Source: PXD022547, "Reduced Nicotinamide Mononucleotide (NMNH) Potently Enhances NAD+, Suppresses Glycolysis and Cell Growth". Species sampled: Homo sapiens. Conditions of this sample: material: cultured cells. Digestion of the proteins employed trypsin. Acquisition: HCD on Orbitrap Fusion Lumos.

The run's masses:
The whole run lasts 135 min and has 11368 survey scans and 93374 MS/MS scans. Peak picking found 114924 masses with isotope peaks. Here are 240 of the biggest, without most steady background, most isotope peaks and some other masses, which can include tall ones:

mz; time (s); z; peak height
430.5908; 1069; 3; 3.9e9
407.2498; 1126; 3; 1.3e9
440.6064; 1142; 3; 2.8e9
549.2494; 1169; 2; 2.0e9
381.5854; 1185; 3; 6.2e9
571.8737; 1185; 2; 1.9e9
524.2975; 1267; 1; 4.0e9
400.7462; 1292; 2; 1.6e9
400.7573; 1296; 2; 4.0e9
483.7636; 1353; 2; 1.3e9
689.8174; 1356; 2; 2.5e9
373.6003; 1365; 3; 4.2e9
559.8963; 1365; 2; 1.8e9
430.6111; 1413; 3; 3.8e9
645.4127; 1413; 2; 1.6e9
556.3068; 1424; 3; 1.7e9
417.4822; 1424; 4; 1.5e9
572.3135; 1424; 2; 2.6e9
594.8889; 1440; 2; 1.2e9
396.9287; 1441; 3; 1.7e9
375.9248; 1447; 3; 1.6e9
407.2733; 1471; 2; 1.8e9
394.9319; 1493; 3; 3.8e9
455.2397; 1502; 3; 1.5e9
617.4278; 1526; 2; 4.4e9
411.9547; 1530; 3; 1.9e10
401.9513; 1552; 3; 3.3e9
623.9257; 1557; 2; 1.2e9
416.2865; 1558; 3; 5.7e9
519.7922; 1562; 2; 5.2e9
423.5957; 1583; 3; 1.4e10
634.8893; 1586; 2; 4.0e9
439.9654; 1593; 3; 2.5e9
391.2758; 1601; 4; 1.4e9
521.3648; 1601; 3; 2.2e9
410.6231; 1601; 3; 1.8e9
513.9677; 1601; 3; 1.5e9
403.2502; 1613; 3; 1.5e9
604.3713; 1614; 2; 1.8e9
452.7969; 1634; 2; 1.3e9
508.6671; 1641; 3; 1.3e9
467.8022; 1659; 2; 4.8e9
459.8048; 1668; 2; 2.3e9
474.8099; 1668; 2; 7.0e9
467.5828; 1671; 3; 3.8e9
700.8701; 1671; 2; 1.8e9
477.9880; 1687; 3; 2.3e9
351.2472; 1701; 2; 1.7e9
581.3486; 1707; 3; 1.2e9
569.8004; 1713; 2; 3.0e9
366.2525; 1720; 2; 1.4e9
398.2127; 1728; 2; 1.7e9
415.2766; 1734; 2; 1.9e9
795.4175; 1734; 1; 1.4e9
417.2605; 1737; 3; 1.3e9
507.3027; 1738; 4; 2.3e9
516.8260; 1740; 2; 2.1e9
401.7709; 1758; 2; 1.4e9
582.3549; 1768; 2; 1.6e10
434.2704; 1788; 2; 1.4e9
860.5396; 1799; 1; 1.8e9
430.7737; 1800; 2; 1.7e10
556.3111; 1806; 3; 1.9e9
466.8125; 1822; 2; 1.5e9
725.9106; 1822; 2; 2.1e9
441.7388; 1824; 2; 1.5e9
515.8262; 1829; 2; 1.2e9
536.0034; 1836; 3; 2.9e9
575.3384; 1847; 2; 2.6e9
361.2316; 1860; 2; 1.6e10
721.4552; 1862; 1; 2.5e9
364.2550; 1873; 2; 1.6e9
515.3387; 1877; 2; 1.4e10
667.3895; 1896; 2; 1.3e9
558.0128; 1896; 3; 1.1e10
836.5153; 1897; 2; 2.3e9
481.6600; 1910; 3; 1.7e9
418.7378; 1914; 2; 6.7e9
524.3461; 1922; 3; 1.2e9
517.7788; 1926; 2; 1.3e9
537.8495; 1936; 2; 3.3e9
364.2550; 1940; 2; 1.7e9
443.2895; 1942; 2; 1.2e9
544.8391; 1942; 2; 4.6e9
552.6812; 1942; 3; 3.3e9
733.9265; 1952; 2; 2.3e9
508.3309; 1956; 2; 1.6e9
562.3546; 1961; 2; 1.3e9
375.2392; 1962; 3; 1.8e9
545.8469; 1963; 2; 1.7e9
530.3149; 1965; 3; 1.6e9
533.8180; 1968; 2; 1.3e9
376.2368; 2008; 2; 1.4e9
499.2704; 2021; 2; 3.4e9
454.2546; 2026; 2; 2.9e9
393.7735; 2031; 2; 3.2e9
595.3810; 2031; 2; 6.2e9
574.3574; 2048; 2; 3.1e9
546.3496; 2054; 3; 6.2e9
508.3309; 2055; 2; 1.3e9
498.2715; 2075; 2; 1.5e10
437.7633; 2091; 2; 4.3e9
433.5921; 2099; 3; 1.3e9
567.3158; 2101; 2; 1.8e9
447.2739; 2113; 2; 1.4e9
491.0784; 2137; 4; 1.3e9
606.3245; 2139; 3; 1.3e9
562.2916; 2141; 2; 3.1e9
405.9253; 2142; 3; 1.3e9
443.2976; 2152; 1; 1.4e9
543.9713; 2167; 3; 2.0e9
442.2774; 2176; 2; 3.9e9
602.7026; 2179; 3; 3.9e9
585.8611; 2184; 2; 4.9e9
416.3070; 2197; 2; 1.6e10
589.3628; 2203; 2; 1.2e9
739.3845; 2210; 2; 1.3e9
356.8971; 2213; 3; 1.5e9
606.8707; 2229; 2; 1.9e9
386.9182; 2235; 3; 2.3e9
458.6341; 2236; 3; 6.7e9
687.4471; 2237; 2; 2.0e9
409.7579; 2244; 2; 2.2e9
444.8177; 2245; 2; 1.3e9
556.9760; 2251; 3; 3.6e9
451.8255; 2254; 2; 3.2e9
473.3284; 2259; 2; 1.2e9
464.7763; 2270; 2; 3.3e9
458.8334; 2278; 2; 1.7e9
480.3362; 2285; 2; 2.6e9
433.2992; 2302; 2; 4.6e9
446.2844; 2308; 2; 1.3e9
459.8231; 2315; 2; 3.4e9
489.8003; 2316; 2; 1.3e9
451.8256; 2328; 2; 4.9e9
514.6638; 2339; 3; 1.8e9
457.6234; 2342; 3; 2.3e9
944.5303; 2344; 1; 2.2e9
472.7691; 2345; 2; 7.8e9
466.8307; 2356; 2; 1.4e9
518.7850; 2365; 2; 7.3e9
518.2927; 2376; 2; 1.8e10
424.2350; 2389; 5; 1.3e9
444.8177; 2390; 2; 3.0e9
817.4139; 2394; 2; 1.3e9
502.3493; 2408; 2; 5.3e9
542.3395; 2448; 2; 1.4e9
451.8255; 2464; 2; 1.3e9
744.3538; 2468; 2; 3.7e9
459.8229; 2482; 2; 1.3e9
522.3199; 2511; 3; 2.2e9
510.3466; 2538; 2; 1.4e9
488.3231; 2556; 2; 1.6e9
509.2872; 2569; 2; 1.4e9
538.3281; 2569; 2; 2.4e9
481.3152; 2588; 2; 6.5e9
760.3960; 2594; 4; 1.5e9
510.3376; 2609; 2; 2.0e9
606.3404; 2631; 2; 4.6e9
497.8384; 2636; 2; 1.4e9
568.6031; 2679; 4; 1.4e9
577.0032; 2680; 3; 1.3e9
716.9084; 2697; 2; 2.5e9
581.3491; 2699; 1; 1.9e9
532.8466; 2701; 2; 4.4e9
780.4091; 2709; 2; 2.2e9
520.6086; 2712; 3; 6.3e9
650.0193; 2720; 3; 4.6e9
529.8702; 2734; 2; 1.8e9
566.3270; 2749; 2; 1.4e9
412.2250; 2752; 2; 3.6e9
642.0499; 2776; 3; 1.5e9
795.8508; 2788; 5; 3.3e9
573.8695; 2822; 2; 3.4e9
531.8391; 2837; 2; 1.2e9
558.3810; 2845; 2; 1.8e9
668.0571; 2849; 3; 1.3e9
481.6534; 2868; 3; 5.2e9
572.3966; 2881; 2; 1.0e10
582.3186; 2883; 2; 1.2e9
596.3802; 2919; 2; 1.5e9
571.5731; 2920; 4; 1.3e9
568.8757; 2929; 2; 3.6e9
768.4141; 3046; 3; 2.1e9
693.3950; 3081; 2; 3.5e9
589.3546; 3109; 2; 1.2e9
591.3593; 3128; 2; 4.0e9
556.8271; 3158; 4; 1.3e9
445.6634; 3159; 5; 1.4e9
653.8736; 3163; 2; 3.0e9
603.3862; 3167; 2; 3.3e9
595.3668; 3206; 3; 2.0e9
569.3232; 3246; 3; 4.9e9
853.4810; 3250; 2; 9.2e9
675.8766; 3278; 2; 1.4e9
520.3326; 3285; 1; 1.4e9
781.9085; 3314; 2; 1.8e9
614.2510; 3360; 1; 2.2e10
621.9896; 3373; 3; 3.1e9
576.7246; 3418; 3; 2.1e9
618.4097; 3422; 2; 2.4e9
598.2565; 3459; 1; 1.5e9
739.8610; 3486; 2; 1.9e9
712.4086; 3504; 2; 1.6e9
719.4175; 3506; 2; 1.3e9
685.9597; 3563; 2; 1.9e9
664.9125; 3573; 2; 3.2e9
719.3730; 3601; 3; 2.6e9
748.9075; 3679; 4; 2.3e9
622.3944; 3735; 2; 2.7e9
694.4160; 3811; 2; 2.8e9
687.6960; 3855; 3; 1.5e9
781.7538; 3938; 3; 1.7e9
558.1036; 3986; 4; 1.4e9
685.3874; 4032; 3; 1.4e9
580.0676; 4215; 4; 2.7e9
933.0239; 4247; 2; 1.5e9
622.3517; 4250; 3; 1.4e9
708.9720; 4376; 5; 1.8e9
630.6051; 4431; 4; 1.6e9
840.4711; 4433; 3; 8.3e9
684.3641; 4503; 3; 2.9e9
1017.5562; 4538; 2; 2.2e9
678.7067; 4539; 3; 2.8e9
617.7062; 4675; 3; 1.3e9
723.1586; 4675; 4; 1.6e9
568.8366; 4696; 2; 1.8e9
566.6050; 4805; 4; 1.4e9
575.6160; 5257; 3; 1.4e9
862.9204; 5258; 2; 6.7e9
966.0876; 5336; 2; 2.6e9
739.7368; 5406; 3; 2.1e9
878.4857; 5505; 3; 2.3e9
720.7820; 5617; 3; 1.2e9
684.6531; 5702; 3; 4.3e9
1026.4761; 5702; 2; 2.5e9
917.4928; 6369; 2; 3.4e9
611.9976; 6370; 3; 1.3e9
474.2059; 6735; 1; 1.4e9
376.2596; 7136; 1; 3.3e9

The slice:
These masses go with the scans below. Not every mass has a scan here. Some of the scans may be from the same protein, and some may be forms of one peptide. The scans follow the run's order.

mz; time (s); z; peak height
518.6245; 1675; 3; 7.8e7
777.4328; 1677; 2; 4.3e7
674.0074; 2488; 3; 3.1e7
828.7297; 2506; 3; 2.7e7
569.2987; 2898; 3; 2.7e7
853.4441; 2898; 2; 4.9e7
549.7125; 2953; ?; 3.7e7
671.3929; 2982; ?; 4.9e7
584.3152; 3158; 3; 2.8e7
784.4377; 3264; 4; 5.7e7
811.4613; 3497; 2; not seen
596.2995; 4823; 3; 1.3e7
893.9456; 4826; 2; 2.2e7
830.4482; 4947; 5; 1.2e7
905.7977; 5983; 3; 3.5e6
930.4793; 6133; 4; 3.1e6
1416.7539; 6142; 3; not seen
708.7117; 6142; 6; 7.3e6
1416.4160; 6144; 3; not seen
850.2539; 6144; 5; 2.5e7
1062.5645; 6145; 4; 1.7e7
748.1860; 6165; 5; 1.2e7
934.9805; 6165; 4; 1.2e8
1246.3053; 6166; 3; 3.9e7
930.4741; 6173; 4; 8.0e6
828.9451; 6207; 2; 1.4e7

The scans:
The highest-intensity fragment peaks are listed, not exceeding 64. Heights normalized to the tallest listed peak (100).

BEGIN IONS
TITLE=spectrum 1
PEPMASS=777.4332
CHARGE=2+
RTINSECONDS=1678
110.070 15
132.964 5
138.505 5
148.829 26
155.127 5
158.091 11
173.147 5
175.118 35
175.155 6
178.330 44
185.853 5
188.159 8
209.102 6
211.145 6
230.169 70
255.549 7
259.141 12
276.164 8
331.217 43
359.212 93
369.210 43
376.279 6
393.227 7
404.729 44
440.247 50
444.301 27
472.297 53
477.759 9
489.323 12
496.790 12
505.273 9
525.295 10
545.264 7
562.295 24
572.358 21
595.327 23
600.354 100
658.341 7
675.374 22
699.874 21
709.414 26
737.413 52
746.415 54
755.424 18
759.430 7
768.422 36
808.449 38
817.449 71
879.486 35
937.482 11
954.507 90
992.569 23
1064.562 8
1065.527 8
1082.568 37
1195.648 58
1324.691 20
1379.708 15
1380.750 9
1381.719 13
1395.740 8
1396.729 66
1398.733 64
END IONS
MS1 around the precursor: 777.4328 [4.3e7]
Fragment ions: y1 +R at 175.118 | y2 +T at 276.164 | y5 +GTA at 505.273 | y6 +G at 562.295 | y7 +L at 675.374 | y8 +A at 746.415 | y9 +A at 817.449 | y10 +H at 954.507 | y10^2 at 477.759 | y11 +Q at 1082.568 | y12 +L at 1195.648 | b1 +[TMT6plex]-E at 359.212 | b2 +L at 472.297 | b3 +Q at 600.354 | b4 +H at 737.413 | b5 +A at 808.449 | b6 +A at 879.486 | b6^2 at 440.247 | b7 +L at 992.569 | b7^2 at 496.790 | b8^2 +G at 525.295 | y1-NH3 at 158.091 | y2-NH3 at 259.141 | y6-NH3 at 545.264 | y10-NH3 at 937.482 | y11-H2O at 1064.562 | b10-H2O^2 at 595.327 | a1 at 331.217 | a2 at 444.301 | a3 at 572.358 | a4 at 709.414 | p-H2O^2 at 768.422 | int(HA) at 209.102 | H immonium at 110.070 | intact tag at 230.169
Peptide: [TMT6plex]-ELQHAALGGTATR (firm, 99%)

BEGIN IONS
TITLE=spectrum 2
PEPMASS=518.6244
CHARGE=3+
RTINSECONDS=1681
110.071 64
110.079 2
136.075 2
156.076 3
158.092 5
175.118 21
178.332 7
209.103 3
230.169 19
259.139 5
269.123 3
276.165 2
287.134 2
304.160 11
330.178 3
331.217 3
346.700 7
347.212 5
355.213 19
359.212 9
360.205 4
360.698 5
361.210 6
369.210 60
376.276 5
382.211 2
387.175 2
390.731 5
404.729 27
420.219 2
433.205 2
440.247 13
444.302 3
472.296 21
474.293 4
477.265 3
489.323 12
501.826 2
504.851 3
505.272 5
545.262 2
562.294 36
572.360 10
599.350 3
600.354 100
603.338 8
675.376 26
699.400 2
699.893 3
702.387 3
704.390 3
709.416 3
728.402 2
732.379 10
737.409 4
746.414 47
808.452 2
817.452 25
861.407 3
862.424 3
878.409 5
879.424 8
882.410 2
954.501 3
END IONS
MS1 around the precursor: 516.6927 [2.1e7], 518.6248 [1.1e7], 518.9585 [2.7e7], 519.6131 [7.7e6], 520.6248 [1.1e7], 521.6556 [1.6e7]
Same neutral mass as scan 1, in a different charge state and at about the same time. Recurring here: scan 1's b6^2, y1, y2, y5, y6, y7, y8 and y9.
Fragment ions: y1 +R at 175.118 | y2 +T at 276.165 | y5 +GTA at 505.272 | y6 +G at 562.294 | y7 +L at 675.376 | y8 +A at 746.414 | y9 +A at 817.452 | b1 +[TMT6plex]-E at 359.212 | b2 +L at 472.296 | b3 +Q at 600.354 | b4 +H at 737.409 | b4^2 at 369.210 | b5 +A at 808.452 | b5^2 at 404.729 | b6^2 +A at 440.247 | y1-NH3 at 158.092 | y2-NH3 at 259.139 | y3-NH3 at 330.178 | y6-NH3 at 545.262 | y8-H2O at 728.402 | b4-H2O^2 at 360.205 | b4-NH3^2 at 360.698 | a1 at 331.217 | a2 at 444.302 | a3 at 572.360 | a4 at 709.416 | int(HA) at 209.103 | int(GGTA) at 287.134 | H immonium at 110.071 | intact tag at 230.169
Peptide: [TMT6plex]-ELQHAALGGTATR (firm, 99%)

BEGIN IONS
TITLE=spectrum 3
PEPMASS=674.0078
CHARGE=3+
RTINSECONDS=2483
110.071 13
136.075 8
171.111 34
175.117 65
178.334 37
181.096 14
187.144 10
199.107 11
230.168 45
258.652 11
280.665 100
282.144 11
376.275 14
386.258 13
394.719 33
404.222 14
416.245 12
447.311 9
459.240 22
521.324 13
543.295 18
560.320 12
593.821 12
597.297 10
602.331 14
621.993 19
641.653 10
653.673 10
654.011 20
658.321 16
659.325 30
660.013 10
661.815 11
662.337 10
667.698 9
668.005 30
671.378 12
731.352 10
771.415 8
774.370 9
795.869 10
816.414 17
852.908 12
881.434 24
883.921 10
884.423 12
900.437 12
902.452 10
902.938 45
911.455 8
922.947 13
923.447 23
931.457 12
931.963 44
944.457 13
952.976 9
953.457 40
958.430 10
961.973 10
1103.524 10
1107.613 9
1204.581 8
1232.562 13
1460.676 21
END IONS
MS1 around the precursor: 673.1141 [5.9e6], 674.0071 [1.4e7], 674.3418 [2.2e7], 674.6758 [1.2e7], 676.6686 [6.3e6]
Fragment ions: y1 +R at 175.117 | y4 +TQR at 560.320 | y4^2 at 280.665 | y6^2 +LD at 394.719 | y7^2 +E at 459.240 | y9^2 +FE at 597.297 | y10^2 +E at 661.815 | y14^2 at 911.455 | y15^2 +T at 961.973 | y15^3 at 641.653 | b2 +PT at 199.107 | b9 at 1103.524 | b10 +E at 1232.562 | b12 +LD at 1460.676 | b15^2 +TQR at 923.447 | y4-NH3 at 543.295 | y5-NH3 at 658.321 | y6-NH3 at 771.415 | y7-NH3 at 900.437 | y11-NH3^2 at 731.352 | y12-NH3^2 at 795.869 | y14-H2O^2 at 902.452 | y14-NH3^2 at 902.938 | y15-H2O^2 at 952.976 | y15-NH3^2 at 953.457 | b2-H2O at 181.096 | b3-H2O at 282.144 | a2 at 171.111 | a10 at 1204.581 | p-H2O^3 at 668.005
Peptide: PTTIEREFEELDTQRR (firm, 99%)

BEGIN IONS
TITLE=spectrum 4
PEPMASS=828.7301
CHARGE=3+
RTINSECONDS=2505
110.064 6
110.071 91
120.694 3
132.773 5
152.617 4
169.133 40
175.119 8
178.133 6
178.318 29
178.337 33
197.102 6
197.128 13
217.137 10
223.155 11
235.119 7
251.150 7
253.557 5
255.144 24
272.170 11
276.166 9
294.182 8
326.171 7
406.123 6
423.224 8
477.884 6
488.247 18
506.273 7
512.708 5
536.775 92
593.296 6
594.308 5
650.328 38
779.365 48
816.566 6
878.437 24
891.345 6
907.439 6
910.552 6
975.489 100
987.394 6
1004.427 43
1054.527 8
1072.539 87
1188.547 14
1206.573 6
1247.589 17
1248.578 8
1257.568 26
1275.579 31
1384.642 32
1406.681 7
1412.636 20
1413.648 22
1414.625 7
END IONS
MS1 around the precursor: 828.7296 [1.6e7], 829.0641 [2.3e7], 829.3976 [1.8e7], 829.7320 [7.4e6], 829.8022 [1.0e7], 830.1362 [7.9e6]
Fragment ions: y1 +R at 175.119 | y2 +P at 272.170 | y4 +YA at 506.273 | y6 +GS at 650.328 | y7 +E at 779.365 | y8 +V at 878.437 | y9 +P at 975.489 | y9^2 at 488.247 | y10 +P at 1072.539 | y10^2 at 536.775 | b8 at 1004.427 | b10 +IA at 1188.547 | b11 +S at 1275.579 | b12 +H at 1412.636 | y2-NH3 at 255.144 | y10-H2O at 1054.527 | b8-NH3 at 987.394 | b11-H2O at 1257.568 | a2 at 217.137 | a11 at 1247.589 | a12 at 1384.642 | int(PV-CO) at 169.133 | int(PV) at 197.128 | int(HP) at 235.119 | int(PPV) at 294.182 | int(PVE) at 326.171 | int(PPVE) at 423.224 | H immonium at 110.071 | b12 13C at 1413.648
Peptide: LMENMRNDIASHPPVEGSYAPR (firm, 99%)

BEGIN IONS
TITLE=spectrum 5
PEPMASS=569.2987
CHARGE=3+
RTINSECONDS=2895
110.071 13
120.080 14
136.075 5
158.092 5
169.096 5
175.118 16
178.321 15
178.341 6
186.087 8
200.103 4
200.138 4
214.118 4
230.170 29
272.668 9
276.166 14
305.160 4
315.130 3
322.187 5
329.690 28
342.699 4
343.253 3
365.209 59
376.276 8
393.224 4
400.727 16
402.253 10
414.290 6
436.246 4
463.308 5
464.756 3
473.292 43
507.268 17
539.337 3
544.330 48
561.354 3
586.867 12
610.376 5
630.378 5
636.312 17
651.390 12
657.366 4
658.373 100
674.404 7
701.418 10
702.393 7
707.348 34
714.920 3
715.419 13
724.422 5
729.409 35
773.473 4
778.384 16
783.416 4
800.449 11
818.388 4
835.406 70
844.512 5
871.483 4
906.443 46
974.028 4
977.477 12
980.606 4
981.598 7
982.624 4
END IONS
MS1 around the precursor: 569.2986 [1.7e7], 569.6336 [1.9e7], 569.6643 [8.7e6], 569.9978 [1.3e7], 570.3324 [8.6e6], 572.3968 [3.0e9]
Fragment ions: y1 +R at 175.118 | y2 +F at 322.187 | y3 +A at 393.224 | y4 +N at 507.268 | y5 +E at 636.312 | y6 +A at 707.348 | y7 +A at 778.384 | y8 +G at 835.406 | y9 +A at 906.443 | y10 +A at 977.477 | b2 +[TMT6plex]-TA at 402.253 | b3 +A at 473.292 | b4 +A at 544.330 | b5 +N at 658.373 | b6 +A at 729.409 | b7 +A at 800.449 | b8 +A at 871.483 | y1-NH3 at 158.092 | y2-NH3 at 305.160 | b7-NH3 at 783.416 | a5 at 630.378 | a6 at 701.418 | int(AN) at 186.087 | int(AAG) at 200.103 | int(AAA) at 214.118 | int(AEN) at 315.130 | F immonium at 120.080 | intact tag at 230.170
Peptide: [TMT6plex]-TAAANAAAGAAENAFR (firm, 99%)
Looks chimeric with: [TMT6plex]-IAPYVAHNFSK[TMT6plex], charge 3, m/z 569.00; its peaks: y1 at 376.276 | b2 at 414.290 | y2 at 463.308 | y3 at 610.376 | b4 at 674.404 | y4 at 724.422 | b5 at 773.473 | b6 at 844.512

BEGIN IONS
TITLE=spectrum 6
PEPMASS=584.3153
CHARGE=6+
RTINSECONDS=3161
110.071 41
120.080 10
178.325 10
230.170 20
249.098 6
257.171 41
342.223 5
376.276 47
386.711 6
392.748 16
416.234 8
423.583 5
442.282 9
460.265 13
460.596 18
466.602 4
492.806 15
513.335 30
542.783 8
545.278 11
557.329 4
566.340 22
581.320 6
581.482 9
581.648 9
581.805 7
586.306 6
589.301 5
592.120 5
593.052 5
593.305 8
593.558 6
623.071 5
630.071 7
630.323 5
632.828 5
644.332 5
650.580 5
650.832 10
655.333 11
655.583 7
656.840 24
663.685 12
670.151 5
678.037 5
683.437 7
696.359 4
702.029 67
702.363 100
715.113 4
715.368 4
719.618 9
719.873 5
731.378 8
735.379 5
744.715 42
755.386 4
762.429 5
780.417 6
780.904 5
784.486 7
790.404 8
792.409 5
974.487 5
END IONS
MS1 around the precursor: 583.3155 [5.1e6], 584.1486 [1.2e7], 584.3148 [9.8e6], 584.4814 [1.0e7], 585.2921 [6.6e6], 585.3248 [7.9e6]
Fragment ions: y1 +K[TMT6plex] at 376.276 | y2 +H at 513.335 | y2^2 at 257.171 | y4 +GL at 683.437 | y4^2 at 342.223 | y5 +T at 784.486 | y5^2 at 392.748 | y6^2 +V at 442.282 | y7^2 +T at 492.806 | y8^2 +F at 566.340 | y9^3 +H at 423.583 | b2 +[TMT6plex]-AD at 416.234 | b3 +E at 545.278 | b5^2 +AR at 386.711 | b8^2 +PNT at 542.783 | b10^2 +ID at 656.840 | b14^3 at 663.685 | b15^3 +D at 702.029 | b16^3 +Q at 744.715 | b17^3 +H at 790.404 | y8-H2O^2 at 557.329 | b5-NH3 at 755.386 | H immonium at 110.071 | F immonium at 120.080 | intact tag at 230.170 | b15^3 13C at 702.363
Peptide: [TMT6plex]-ADEARPNTIDFGK[TMT6plex]DDQHFTVTGLHK[TMT6plex] selected as M+1 (firm, 99%)

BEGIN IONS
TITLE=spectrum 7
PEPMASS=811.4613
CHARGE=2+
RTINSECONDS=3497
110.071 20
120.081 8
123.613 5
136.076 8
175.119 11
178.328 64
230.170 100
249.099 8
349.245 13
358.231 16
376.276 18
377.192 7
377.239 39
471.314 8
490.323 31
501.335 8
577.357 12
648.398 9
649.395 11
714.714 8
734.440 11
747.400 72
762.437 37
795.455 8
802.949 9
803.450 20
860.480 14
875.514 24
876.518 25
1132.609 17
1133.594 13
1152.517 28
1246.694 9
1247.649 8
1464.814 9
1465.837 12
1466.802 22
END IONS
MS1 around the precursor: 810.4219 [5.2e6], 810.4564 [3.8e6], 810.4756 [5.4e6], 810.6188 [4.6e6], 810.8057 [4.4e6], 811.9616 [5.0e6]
Fragment ions: y1 +K[TMT6plex] at 376.276 | y4 +PC[Carbamidomethyl]N at 747.400 | y5 +L at 860.480 | b1 +[TMT6plex]-F at 377.239 | b2 +I at 490.323 | b3 +S at 577.357 | b4 +A at 648.398 | b5 +N at 762.437 | b6 +L at 875.514 | b8 +PC[Carbamidomethyl] at 1132.609 | a1 at 349.245 | a5 at 734.440 | p-NH3^2 at 802.949 | F immonium at 120.081 | intact tag at 230.170 | b6 13C at 876.518
Peptide: [TMT6plex]-FISANLPC[Carbamidomethyl]NK[TMT6plex] (firm, 99%)

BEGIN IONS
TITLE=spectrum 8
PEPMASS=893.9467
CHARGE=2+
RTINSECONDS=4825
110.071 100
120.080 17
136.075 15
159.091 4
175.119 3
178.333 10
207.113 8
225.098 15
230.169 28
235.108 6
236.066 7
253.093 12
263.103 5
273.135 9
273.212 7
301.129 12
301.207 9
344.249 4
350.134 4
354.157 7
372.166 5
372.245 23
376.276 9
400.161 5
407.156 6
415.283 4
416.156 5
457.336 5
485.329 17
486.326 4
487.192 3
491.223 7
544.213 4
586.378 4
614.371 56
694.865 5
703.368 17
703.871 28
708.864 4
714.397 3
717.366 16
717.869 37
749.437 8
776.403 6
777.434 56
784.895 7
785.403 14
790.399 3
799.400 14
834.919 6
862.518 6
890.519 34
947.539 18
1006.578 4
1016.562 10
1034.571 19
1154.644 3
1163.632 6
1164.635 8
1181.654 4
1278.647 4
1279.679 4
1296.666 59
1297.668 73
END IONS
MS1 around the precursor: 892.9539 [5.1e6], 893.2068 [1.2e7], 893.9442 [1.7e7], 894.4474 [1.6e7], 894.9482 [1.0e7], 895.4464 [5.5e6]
Fragment ions: y4 at 491.223 | b1 +[TMT6plex]-A at 301.207 | b2 +A at 372.245 | b3 +L at 485.329 | b4 +E at 614.371 | b5 +Y at 777.434 | b6 +L at 890.519 | b7 +G at 947.539 | b8 +S at 1034.571 | b10 +FD at 1296.666 | b11^2 +H at 717.366 | b8-H2O at 1016.562 | b9-H2O at 1163.632 | b10-H2O at 1278.647 | a1 at 273.212 | a2 at 344.249 | a3 at 457.336 | a4 at 586.378 | a5 at 749.437 | a6 at 862.518 | a8 at 1006.578 | int(SF-CO) at 207.113 | int(DH-CO) at 225.098 | int(SF) at 235.108 | int(DH) at 253.093 | int(FD) at 263.103 | int(HY-CO) at 273.135 | int(HY) at 301.129 | int(SFD) at 350.134 | int(HYA) at 372.166 | int(FDH) at 400.161 | int(GSFD) at 407.156 | int(DHY) at 416.156 | int(SFDH) at 487.192 | H immonium at 110.071 | F immonium at 120.080 | Y immonium at 136.075 | intact tag at 230.169 | b9-H2O 13C at 1164.635 | b10 13C at 1297.668
Peptide: [TMT6plex]-AALEYLGSFDHYAT (firm, 99%)

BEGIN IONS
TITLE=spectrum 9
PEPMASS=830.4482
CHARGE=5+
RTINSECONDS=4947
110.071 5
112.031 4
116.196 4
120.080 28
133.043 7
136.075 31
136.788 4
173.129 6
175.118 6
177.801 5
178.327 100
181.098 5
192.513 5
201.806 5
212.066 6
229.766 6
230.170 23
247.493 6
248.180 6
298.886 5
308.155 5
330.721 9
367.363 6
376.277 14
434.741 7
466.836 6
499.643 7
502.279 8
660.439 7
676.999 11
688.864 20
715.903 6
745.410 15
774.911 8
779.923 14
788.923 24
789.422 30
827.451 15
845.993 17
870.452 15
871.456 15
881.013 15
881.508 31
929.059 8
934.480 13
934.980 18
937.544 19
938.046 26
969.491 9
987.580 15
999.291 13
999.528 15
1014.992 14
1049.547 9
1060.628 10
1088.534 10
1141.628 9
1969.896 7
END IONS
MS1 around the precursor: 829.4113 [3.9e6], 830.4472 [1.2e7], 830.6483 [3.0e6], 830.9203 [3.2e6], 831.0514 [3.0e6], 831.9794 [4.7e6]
Fragment ions: y1 +R at 175.118 | y3 +QK[TMT6plex] at 660.439 | y3^2 at 330.721 | y6^2 +PMD at 502.279 | y11^2 at 881.013 | y12^2 +L at 937.544 | y14^2 +FV at 1060.628 | b10^2 at 688.864 | b11^2 +L at 745.410 | b12^2 +S at 788.923 | b13^2 +Y at 870.452 | b14^2 +Q at 934.480 | b12-H2O^2 at 779.923 | F immonium at 120.080 | C(cam) immonium at 133.043 | Y immonium at 136.075 | intact tag at 230.170 | b12^2 13C at 789.422 | y11^2 13C at 881.508 | b14^2 13C at 934.980 | y12^2 13C at 938.046
Peptide: [TMT6plex]-GFYNRPLSPDLSYQC[Carbamidomethyl]FVLASLK[TMT6plex]EPMDQK[TMT6plex]R selected as M+1 (good, 90%)

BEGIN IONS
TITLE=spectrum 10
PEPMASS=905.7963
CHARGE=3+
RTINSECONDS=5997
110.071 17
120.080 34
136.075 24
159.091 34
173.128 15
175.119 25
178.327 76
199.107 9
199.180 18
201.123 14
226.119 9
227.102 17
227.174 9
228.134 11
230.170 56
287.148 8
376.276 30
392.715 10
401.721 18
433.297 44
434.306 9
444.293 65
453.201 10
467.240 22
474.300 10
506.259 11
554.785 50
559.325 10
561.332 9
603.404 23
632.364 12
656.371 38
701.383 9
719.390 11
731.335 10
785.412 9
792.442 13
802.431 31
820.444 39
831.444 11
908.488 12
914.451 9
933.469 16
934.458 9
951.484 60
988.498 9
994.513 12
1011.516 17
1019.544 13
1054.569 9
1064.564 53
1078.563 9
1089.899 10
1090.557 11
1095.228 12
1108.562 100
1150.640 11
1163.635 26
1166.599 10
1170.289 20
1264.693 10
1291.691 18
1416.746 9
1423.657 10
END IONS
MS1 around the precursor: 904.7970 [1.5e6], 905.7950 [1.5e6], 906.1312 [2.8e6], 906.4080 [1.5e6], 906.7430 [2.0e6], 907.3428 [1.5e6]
Fragment ions: y1 +R at 175.119 | y4 +GLV at 444.293 | y5 +N[Deamidated] at 559.325 | y6 +P at 656.371 | y7 +E at 785.412 | y8 +E at 914.451 | y9 +P at 1011.516 | y9^2 at 506.259 | y10 +P at 1108.562 | y10^2 at 554.785 | b2 +[TMT6plex]-ML at 474.300 | b3 +S at 561.332 | b4 +A at 632.364 | b5 +S at 719.390 | b6 +T at 820.444 | b7 +M at 951.484 | b8 +L at 1064.564 | b9 +V at 1163.635 | b10 +Q at 1291.691 | y10-H2O at 1090.557 | b5-H2O at 701.383 | b6-H2O at 802.431 | b7-H2O at 933.469 | int(LS-CO) at 173.128 | int(EP-CO) at 199.107 | int(LS) at 201.123 | int(EP) at 227.102 | int(VQ) at 228.134 | int(EPPE) at 453.201 | W immonium at 159.091 | intact tag at 230.170
Peptide: [TMT6plex]-MLSASTMLVQWEPPEEPN[Deamidated]GLVR selected as M+1 (good, 90%)

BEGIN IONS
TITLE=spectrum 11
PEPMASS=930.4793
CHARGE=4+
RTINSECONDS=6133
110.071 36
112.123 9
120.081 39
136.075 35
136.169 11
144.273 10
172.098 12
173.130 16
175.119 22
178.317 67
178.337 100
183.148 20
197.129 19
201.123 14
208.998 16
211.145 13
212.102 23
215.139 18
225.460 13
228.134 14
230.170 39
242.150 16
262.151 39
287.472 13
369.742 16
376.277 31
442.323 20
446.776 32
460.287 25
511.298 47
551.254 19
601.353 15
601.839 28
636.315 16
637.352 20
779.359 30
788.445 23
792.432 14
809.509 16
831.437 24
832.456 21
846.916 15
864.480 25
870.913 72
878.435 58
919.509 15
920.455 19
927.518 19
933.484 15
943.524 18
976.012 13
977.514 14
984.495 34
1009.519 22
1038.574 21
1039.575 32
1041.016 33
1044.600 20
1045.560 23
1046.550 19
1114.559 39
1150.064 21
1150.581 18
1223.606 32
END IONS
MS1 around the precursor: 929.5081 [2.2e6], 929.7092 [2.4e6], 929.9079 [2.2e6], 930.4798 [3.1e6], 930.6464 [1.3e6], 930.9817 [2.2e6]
Fragment ions: y1 +R at 175.119 | y4 +SVV at 460.287 | y16^2 at 870.913 | y17^2 +V at 920.455 | y19^2 +IQ at 1041.016 | y20^2 +F at 1114.559 | y21^2 +A at 1150.064 | y22^2 +F at 1223.606 | b2 +[TMT6plex]-VL at 442.323 | b6 at 809.509 | F immonium at 120.081 | Y immonium at 136.075 | intact tag at 230.170
Peptide: [TMT6plex]-VLPAQATEYAFAFIQVPQD[Dehydrated]DDARTDAVDSVVR (speculative, 5%); [TMT6plex]-VLPAQATEYAFAFIQVPQDD[Dehydrated]DARTDAVDSVVR (speculative, 5%); [TMT6plex]-VLPAQATEYAFAFIQVPQDDD[Dehydrated]ARTDAVDSVVR (speculative, 5%); [TMT6plex]-VLPAQATEYAFAFIQVPQDDDARTD[Dehydrated]AVDSVVR (speculative, 5%)
Localization is not certain.

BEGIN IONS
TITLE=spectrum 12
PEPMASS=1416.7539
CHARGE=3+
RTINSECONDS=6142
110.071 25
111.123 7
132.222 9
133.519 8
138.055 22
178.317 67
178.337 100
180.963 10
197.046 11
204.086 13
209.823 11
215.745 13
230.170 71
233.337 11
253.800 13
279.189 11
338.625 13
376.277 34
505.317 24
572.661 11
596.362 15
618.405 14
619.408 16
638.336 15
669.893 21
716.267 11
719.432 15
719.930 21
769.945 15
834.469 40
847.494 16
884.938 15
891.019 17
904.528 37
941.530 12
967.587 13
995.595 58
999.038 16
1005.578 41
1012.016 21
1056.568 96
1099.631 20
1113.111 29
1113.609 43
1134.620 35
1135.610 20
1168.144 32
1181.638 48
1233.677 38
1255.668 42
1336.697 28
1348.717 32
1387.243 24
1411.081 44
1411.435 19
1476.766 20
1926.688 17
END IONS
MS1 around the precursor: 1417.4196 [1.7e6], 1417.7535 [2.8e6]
Fragment ions: y1 +K[TMT6plex] at 376.277 | y2 +E at 505.317 | y3 +L at 618.405 | y5 +TQ at 847.494 | y6 +G at 904.528 | y7 +T at 1005.578 | y8 +E at 1134.620 | y9 +V at 1233.677 | y10 +D at 1348.717 | y11 +Q at 1476.766 | y15^2 at 1012.016 | b4 at 638.336 | b5 +K[TMT6plex] at 995.595 | b7^2 +PV at 596.362 | b8^2 +F at 669.893 | b9^2 +V at 719.432 | b10^2 +T at 769.945 | b11^2 +E at 834.469 | b12^2 +I at 891.019 | b13^2 +T at 941.530 | b14^2 +D at 999.038 | b15^2 +D at 1056.568 | b16^2 +L at 1113.111 | b17^2 +H at 1181.638 | b19^2 +FY at 1336.697 | H immonium at 110.071 | intact tag at 230.170 | y3 13C at 619.408 | b9^2 13C at 719.930 | b16^2 13C at 1113.609
Peptide: [TMT6plex]-SASYK[TMT6plex]PVFVTEITDDLHFYVQDVETGTQLEK[TMT6plex] selected as M+1 (firm, 99%)

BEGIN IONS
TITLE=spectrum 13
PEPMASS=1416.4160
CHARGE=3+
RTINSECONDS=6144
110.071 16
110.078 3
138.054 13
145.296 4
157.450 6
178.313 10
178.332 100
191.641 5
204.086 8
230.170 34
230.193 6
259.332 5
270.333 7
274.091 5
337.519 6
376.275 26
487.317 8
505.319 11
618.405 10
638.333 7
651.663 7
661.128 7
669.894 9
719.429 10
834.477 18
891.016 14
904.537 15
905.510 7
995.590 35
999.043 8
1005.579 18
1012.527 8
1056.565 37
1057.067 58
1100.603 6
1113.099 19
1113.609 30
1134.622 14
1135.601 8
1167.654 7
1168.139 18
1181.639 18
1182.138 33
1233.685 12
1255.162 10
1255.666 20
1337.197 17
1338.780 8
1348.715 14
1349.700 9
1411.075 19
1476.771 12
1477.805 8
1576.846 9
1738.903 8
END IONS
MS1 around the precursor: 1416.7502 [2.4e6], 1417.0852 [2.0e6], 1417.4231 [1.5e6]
Fragment ions: y1 +K[TMT6plex] at 376.275 | y2 +E at 505.319 | y3 +L at 618.405 | y6 +GTQ at 904.537 | y7 +T at 1005.579 | y8 +E at 1134.622 | y9 +V at 1233.685 | y10 +D at 1348.715 | y11 +Q at 1476.771 | y13 +YV at 1738.903 | b4 at 638.333 | b5 +K[TMT6plex] at 995.590 | b8 +PVF at 1338.780 | b8^2 at 669.894 | b9^2 +V at 719.429 | b11^2 +TE at 834.477 | b12^2 +I at 891.016 | b14^2 +TD at 999.043 | b15^2 +D at 1056.565 | b16^2 +L at 1113.099 | b17^2 +H at 1181.639 | b18^2 +F at 1255.162 | H immonium at 110.071 | intact tag at 230.170 | b15^2 13C at 1057.067 | b16^2 13C at 1113.609 | b17^2 13C at 1182.138 | b18^2 13C at 1255.666
Peptide: [TMT6plex]-SASYK[TMT6plex]PVFVTEITDDLHFYVQDVETGTQLEK[TMT6plex] (firm, 99%)

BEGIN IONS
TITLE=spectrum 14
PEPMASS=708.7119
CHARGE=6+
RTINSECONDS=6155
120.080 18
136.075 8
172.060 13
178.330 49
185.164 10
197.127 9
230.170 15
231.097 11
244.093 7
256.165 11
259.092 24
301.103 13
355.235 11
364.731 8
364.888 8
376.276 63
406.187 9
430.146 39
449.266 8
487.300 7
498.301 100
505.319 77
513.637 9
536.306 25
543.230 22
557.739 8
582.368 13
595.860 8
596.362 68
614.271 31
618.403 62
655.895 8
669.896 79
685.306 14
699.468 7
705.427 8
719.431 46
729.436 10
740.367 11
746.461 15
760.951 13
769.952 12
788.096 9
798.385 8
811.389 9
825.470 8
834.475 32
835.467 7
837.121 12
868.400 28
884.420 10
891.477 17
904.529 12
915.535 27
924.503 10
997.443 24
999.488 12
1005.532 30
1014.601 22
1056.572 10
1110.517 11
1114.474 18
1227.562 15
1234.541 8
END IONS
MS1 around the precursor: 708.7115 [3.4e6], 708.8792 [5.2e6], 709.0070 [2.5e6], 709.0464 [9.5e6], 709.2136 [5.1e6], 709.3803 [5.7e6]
The same neutral mass as scan 13, in a different charge state and at about the same time. Recurring here: that scan's b8^2, b9^2, b11^2, b15^2, y1, y2, y3 and y6.
Fragment ions: y1 +K[TMT6plex] at 376.276 | y2 +E at 505.319 | y3 +L at 618.403 | y4 +Q at 746.461 | y6 +GT at 904.529 | b5^2 at 498.301 | b7^2 +PV at 596.362 | b8^2 +F at 669.896 | b9^2 +V at 719.431 | b10^2 +T at 769.952 | b11^2 +E at 834.475 | b15^2 at 1056.572 | b17^3 +LH at 788.096 | b18^3 +F at 837.121 | b19^3 +Y at 891.477 | b20^3 +V at 924.503 | b22^3 +QD at 1005.532 | y4-NH3 at 729.436 | y4-H2O^2 at 364.731 | b10-H2O^2 at 760.951 | b11-H2O^2 at 825.470 | int(PV) at 197.127 | int(TE) at 231.097 | int(QD) at 244.093 | F immonium at 120.080 | Y immonium at 136.075 | intact tag at 230.170
Peptide: [TMT6plex]-SASYK[TMT6plex]PVFVTEITDDLHFYVQDVETGTQLEK[TMT6plex] (firm, 99%)

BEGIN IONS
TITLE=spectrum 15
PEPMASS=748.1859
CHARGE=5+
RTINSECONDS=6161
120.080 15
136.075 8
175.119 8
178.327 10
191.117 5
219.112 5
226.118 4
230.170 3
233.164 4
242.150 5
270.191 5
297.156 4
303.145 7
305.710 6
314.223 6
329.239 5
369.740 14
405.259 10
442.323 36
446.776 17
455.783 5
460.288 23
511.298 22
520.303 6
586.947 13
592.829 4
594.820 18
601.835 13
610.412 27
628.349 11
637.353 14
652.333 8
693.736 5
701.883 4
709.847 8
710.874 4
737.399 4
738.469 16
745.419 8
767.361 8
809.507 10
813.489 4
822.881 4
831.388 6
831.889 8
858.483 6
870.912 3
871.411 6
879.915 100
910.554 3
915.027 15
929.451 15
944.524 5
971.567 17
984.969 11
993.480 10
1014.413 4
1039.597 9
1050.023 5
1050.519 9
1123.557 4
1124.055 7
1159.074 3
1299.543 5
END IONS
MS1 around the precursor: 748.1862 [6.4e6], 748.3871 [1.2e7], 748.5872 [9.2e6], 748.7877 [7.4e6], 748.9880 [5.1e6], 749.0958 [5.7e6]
Fragment ions: y1 +R at 175.119 | y4 +SVV at 460.288 | y7 +AVD at 745.419 | y11^2 at 594.820 | y12^2 +D at 652.333 | y13^2 +D at 709.847 | y14^2 +D at 767.361 | y15^2 +Q at 831.388 | y16^2 +P at 879.915 | y16^3 at 586.947 | y17^2 +V at 929.451 | y18^2 +Q at 993.480 | y19^2 +I at 1050.023 | y20^2 +F at 1123.557 | y21^2 +A at 1159.074 | b1 +[TMT6plex]-V at 329.239 | b2 +L at 442.323 | b4 +PA at 610.412 | b5 +Q at 738.469 | b6 +A at 809.507 | b7 +T at 910.554 | b8 +E at 1039.597 | y15-NH3^2 at 822.881 | y16-H2O^2 at 870.912 | y18-NH3^2 at 984.969 | int(AF-CO) at 191.117 | int(AF) at 219.112 | int(PQ) at 226.118 | int(IQ) at 242.150 | int(PAQ) at 297.156 | F immonium at 120.080 | Y immonium at 136.075 | intact tag at 230.170 | y15^2 13C at 831.889 | y16-H2O^2 13C at 871.411 | y19^2 13C at 1050.519 | y20^2 13C at 1124.055
Peptide: [TMT6plex]-VLPAQATEYAFAFIQVPQDDDARTDAVDSVVR (firm, 99%)

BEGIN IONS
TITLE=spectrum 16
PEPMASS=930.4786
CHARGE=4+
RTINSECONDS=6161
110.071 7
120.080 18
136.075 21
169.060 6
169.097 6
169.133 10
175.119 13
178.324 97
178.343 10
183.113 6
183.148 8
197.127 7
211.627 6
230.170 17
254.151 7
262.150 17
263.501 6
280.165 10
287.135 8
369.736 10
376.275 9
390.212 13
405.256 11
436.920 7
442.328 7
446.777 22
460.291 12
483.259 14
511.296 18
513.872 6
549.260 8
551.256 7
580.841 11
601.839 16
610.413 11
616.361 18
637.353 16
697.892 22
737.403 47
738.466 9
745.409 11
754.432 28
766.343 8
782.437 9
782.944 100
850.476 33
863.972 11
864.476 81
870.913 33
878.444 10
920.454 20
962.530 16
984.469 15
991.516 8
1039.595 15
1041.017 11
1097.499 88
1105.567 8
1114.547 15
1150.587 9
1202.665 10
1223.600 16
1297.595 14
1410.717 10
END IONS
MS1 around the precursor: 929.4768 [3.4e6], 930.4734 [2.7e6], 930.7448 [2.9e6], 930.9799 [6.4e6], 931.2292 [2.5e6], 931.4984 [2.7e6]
Fragment ions: y1 +R at 175.119 | y4 +SVV at 460.291 | y7 +AVD at 745.409 | y16^2 at 870.913 | y17^2 +V at 920.454 | y18^2 +Q at 984.469 | y19^2 +I at 1041.017 | y20^2 +F at 1114.547 | y22^2 +FA at 1223.600 | b2 +[TMT6plex]-VL at 442.328 | b4 +PA at 610.413 | b5 +Q at 738.466 | b8 +ATE at 1039.595 | b9 +Y at 1202.665 | y20-H2O^2 at 1105.567 | F immonium at 120.080 | Y immonium at 136.075 | intact tag at 230.170
Peptide: [TMT6plex]-VLPAQATEYAFAFIQVPQD[Dehydrated]DDARTDAVDSVVR (speculative, 10%); [TMT6plex]-VLPAQATEYAFAFIQVPQDD[Dehydrated]DARTDAVDSVVR (speculative, 10%); [TMT6plex]-VLPAQATEYAFAFIQVPQDDD[Dehydrated]ARTDAVDSVVR (speculative, 10%); [TMT6plex]-VLPAQATEYAFAFIQVPQDDDARTD[Dehydrated]AVDSVVR (speculative, 10%)
Localization is not certain.

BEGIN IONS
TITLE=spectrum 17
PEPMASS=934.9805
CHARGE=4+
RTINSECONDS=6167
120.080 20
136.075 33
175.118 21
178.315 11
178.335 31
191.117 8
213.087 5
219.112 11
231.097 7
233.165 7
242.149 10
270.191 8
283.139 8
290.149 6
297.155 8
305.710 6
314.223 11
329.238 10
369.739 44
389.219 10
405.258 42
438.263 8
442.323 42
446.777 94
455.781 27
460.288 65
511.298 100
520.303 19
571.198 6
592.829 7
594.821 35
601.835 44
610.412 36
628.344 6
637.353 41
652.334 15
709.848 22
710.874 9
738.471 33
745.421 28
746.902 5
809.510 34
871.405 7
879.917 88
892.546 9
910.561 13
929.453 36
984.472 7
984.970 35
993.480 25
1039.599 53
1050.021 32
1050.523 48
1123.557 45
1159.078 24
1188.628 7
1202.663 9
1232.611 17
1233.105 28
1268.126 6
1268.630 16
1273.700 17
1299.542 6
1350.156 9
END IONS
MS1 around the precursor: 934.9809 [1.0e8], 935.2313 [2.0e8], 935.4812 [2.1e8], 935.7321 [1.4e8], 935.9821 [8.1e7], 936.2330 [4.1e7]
Same neutral mass as scan 15, in a different charge state and at about the same time. Shared peaks include that scan's y12^2, y13^2, y16^2, y17^2, y18^2, y19^2, y20^2 and y21^2.
Fragment ions: y1 +R at 175.118 | y4 +SVV at 460.288 | y7 +AVD at 745.421 | y11 at 1188.628 | y11^2 at 594.821 | y12^2 +D at 652.334 | y13^2 +D at 709.848 | y16^2 +PQD at 879.917 | y17^2 +V at 929.453 | y18^2 +Q at 993.480 | y19^2 +I at 1050.021 | y20^2 +F at 1123.557 | y21^2 +A at 1159.078 | y22^2 +F at 1232.611 | y23^2 +A at 1268.126 | b1 +[TMT6plex]-V at 329.238 | b2 +L at 442.323 | b4 +PA at 610.412 | b5 +Q at 738.471 | b6 +A at 809.510 | b7 +T at 910.561 | b8 +E at 1039.599 | b9 +Y at 1202.663 | b10 +A at 1273.700 | y16-NH3^2 at 871.405 | y18-H2O^2 at 984.472 | y18-NH3^2 at 984.970 | b7-H2O at 892.546 | int(AF-CO) at 191.117 | int(TE-H2O) at 213.087 | int(AF) at 219.112 | int(TE) at 231.097 | int(IQ) at 242.149 | int(AFA) at 290.149 | int(PAQ) at 297.155 | int(FIQ) at 389.219 | int(PQDDD) at 571.198 | F immonium at 120.080 | Y immonium at 136.075 | y19^2 13C at 1050.523 | y22^2 13C at 1233.105 | y23^2 13C at 1268.630
Peptide: [TMT6plex]-VLPAQATEYAFAFIQVPQDDDARTDAVDSVVR (firm, 99%)

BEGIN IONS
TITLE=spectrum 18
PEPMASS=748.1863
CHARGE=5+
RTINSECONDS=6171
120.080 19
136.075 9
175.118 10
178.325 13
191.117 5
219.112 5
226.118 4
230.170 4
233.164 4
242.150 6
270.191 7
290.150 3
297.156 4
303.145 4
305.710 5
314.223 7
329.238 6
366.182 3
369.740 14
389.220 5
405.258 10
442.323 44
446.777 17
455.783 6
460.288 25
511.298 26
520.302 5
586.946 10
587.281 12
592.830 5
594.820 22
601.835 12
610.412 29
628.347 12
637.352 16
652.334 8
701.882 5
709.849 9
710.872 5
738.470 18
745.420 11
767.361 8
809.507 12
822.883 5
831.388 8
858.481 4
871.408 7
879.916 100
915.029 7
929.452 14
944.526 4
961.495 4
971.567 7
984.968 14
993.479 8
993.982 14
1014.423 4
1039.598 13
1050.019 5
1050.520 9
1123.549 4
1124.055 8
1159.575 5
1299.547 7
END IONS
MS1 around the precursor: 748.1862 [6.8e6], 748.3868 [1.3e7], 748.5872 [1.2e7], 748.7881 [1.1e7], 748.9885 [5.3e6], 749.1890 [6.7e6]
The same precursor as scan 15 and at about the same time. The peaks in common include scan 15's y14^2, y15^2, y16^2, y16^3, y17^2, y18^2, y19^2 and y20^2.
Fragment ions: y1 +R at 175.118 | y4 +SVV at 460.288 | y7 +AVD at 745.420 | y9 +TD at 961.495 | y11^2 +AR at 594.820 | y12^2 +D at 652.334 | y13^2 +D at 709.849 | y14^2 +D at 767.361 | y15^2 +Q at 831.388 | y16^2 +P at 879.916 | y16^3 at 586.946 | y17^2 +V at 929.452 | y18^2 +Q at 993.479 | y19^2 +I at 1050.019 | y20^2 +F at 1123.549 | b1 +[TMT6plex]-V at 329.238 | b2 +L at 442.323 | b4 +PA at 610.412 | b5 +Q at 738.470 | b6 +A at 809.507 | b8 +TE at 1039.598 | y15-NH3^2 at 822.883 | y16-NH3^2 at 871.408 | y18-NH3^2 at 984.968 | int(AF-CO) at 191.117 | int(AF) at 219.112 | int(PQ) at 226.118 | int(IQ) at 242.150 | int(AFA) at 290.150 | int(PAQ) at 297.156 | int(FAF) at 366.182 | int(FIQ) at 389.220 | F immonium at 120.080 | Y immonium at 136.075 | intact tag at 230.170 | y16^3 13C at 587.281 | y18^2 13C at 993.982 | y19^2 13C at 1050.520 | y20^2 13C at 1124.055
Peptide: [TMT6plex]-VLPAQATEYAFAFIQVPQDDDARTDAVDSVVR (firm, 99%)

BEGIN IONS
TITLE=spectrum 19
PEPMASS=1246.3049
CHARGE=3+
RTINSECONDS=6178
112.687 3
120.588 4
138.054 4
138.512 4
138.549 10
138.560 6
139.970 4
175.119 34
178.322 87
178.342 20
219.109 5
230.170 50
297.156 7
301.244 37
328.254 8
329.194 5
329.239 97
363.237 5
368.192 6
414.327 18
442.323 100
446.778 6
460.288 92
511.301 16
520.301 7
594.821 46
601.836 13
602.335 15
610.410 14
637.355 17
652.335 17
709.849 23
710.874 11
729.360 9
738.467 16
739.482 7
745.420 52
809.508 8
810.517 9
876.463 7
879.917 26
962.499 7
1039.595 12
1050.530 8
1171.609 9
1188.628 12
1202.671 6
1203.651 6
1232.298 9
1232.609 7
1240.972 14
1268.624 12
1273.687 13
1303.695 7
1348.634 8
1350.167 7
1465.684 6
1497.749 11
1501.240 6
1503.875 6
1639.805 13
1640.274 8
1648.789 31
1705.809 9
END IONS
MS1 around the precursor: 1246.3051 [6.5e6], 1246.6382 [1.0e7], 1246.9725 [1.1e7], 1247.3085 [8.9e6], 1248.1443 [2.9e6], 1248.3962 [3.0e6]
Same neutral mass as scan 17, at another charge and at about the same time. Shared peaks include that scan's y4, y7, y11, y11^2, y12^2, y13^2, y16^2 and y22^2.
Fragment ions: y1 +R at 175.119 | y4 +SVV at 460.288 | y7 +AVD at 745.420 | y11 at 1188.628 | y11^2 at 594.821 | y12^2 +D at 652.335 | y13^2 +D at 709.849 | y16^2 +PQD at 879.917 | y22^2 at 1232.609 | b1 +[TMT6plex]-V at 329.239 | b2 +L at 442.323 | b4 +PA at 610.410 | b5 +Q at 738.467 | b6 +A at 809.508 | b8 +TE at 1039.595 | b9 +Y at 1202.671 | b10 +A at 1273.687 | y11-NH3 at 1171.609 | a1 at 301.244 | a2 at 414.327 | int(PAQ) at 297.156 | int(ART) at 329.194 | int(PAQA) at 368.192 | intact tag at 230.170 | b6 13C at 810.517
Peptide: [TMT6plex]-VLPAQATEYAFAFIQVPQDDDARTDAVDSVVR (good, 90%)

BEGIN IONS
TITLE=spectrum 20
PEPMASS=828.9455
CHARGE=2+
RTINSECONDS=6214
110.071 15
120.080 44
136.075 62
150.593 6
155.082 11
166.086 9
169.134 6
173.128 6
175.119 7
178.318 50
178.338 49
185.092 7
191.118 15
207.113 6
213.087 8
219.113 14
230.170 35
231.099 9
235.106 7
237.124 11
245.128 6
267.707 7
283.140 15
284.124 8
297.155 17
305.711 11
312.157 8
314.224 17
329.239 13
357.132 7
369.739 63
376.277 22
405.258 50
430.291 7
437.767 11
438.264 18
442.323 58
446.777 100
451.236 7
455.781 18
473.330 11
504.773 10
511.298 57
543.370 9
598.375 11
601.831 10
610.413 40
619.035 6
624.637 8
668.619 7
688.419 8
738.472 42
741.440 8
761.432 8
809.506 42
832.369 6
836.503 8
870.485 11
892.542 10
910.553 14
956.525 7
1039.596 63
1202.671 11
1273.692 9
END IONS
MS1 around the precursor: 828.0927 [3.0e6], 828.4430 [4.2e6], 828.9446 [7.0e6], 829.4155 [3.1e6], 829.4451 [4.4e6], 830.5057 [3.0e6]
Relative to scan 19, this peptide measures about 2080.02 Da lighter. Recurring here: scan 19's b1, b2, b4, b5, b6, b8, b9 and b10.
Fragment ions: y1 +F at 166.086 | y2 +A at 237.124 | b1 +[TMT6plex]-V at 329.239 | b2 +L at 442.323 | b4 +PA at 610.413 | b5 +Q at 738.472 | b6 +A at 809.506 | b7 +T at 910.553 | b8 +E at 1039.596 | b9 +Y at 1202.671 | b10 +A at 1273.692 | y2-H2O at 219.113 | b7-H2O at 892.542 | int(PAQ) at 297.155 | F immonium at 120.080 | Y immonium at 136.075 | intact tag at 230.170
Peptide: [TMT6plex]-VLPAQATEYAFAF (firm, 99%)

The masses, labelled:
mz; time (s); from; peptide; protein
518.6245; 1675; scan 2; [TMT6plex]-ELQHAALGGTATR; SCAMP3
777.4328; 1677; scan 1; [TMT6plex]-ELQHAALGGTATR; SCAMP3
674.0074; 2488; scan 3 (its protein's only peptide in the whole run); PTTIEREFEELDTQRR; PTPN2 (rests on one peptide)
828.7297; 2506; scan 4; LMENMRNDIASHPPVEGSYAPR; SND1
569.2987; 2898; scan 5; [TMT6plex]-TAAANAAAGAAENAFR; SCAMP3
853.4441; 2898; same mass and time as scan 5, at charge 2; [TMT6plex]-TAAANAAAGAAENAFR; SCAMP3
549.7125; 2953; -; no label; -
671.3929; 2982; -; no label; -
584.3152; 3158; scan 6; [TMT6plex]-ADEARPNTIDFGK[TMT6plex]DDQHFTVTGLHK[TMT6plex] selected as M+1; PTPRF
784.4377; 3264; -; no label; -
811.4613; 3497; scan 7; [TMT6plex]-FISANLPC[Carbamidomethyl]NK[TMT6plex]; PTPRF (or a close relative)
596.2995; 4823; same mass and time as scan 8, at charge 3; [TMT6plex]-AALEYLGSFDHYAT; PTPRF (or a close relative)
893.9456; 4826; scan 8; [TMT6plex]-AALEYLGSFDHYAT; PTPRF (or a close relative)
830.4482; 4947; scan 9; [TMT6plex]-GFYNRPLSPDLSYQC[Carbamidomethyl]FVLASLK[TMT6plex]EPMDQK[TMT6plex]R selected as M+1; PTPRF
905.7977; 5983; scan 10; [TMT6plex]-MLSASTMLVQWEPPEEPN[Deamidated]GLVR selected as M+1; PTPRF
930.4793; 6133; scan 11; [TMT6plex]-VLPAQATEYAFAFIQVPQD[Dehydrated]DDARTDAVDSVVR (only a guess); SND1, if the peptide is right
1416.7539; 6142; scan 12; [TMT6plex]-SASYK[TMT6plex]PVFVTEITDDLHFYVQDVETGTQLEK[TMT6plex] selected as M+1; SND1
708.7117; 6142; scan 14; [TMT6plex]-SASYK[TMT6plex]PVFVTEITDDLHFYVQDVETGTQLEK[TMT6plex]; SND1
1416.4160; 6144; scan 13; [TMT6plex]-SASYK[TMT6plex]PVFVTEITDDLHFYVQDVETGTQLEK[TMT6plex]; SND1
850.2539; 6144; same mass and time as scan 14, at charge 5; [TMT6plex]-SASYK[TMT6plex]PVFVTEITDDLHFYVQDVETGTQLEK[TMT6plex]; SND1
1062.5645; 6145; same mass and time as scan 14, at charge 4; [TMT6plex]-SASYK[TMT6plex]PVFVTEITDDLHFYVQDVETGTQLEK[TMT6plex]; SND1
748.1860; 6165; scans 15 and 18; [TMT6plex]-VLPAQATEYAFAFIQVPQDDDARTDAVDSVVR; SND1
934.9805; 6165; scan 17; [TMT6plex]-VLPAQATEYAFAFIQVPQDDDARTDAVDSVVR; SND1
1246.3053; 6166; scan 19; [TMT6plex]-VLPAQATEYAFAFIQVPQDDDARTDAVDSVVR; SND1
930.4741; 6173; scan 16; [TMT6plex]-VLPAQATEYAFAFIQVPQD[Dehydrated]DDARTDAVDSVVR (only a guess); SND1, if the peptide is right
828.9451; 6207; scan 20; [TMT6plex]-VLPAQATEYAFAF; SND1

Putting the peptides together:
- Scans 1, 2 and 5: 2 peptides of Secretory carrier-associated membrane protein 3 (SCAMP3, O14828). These scans cover residues 119-131 and 330-345 of its 347 residues.
- Scans 4, 12, 13, 14, 15, 17, 18, 19 and 20: 4 peptides of Staphylococcal nuclease domain-containing protein 1 (SND1, Q7KZF4). These scans cover residues 679-731 and 788-819 of its 910 residues. Scans 11 and 16 may belong here too.
- Scans 6, 7, 8, 9 and 10: 5 peptides of Receptor-type tyrosine-protein phosphatase F (PTPRF, P10586). These scans cover residues 424-445, 860-884, 1208-1236, 1656-1665 and 1894-1907 of its 1907 residues. 2 of the peptides could also come from a close relative.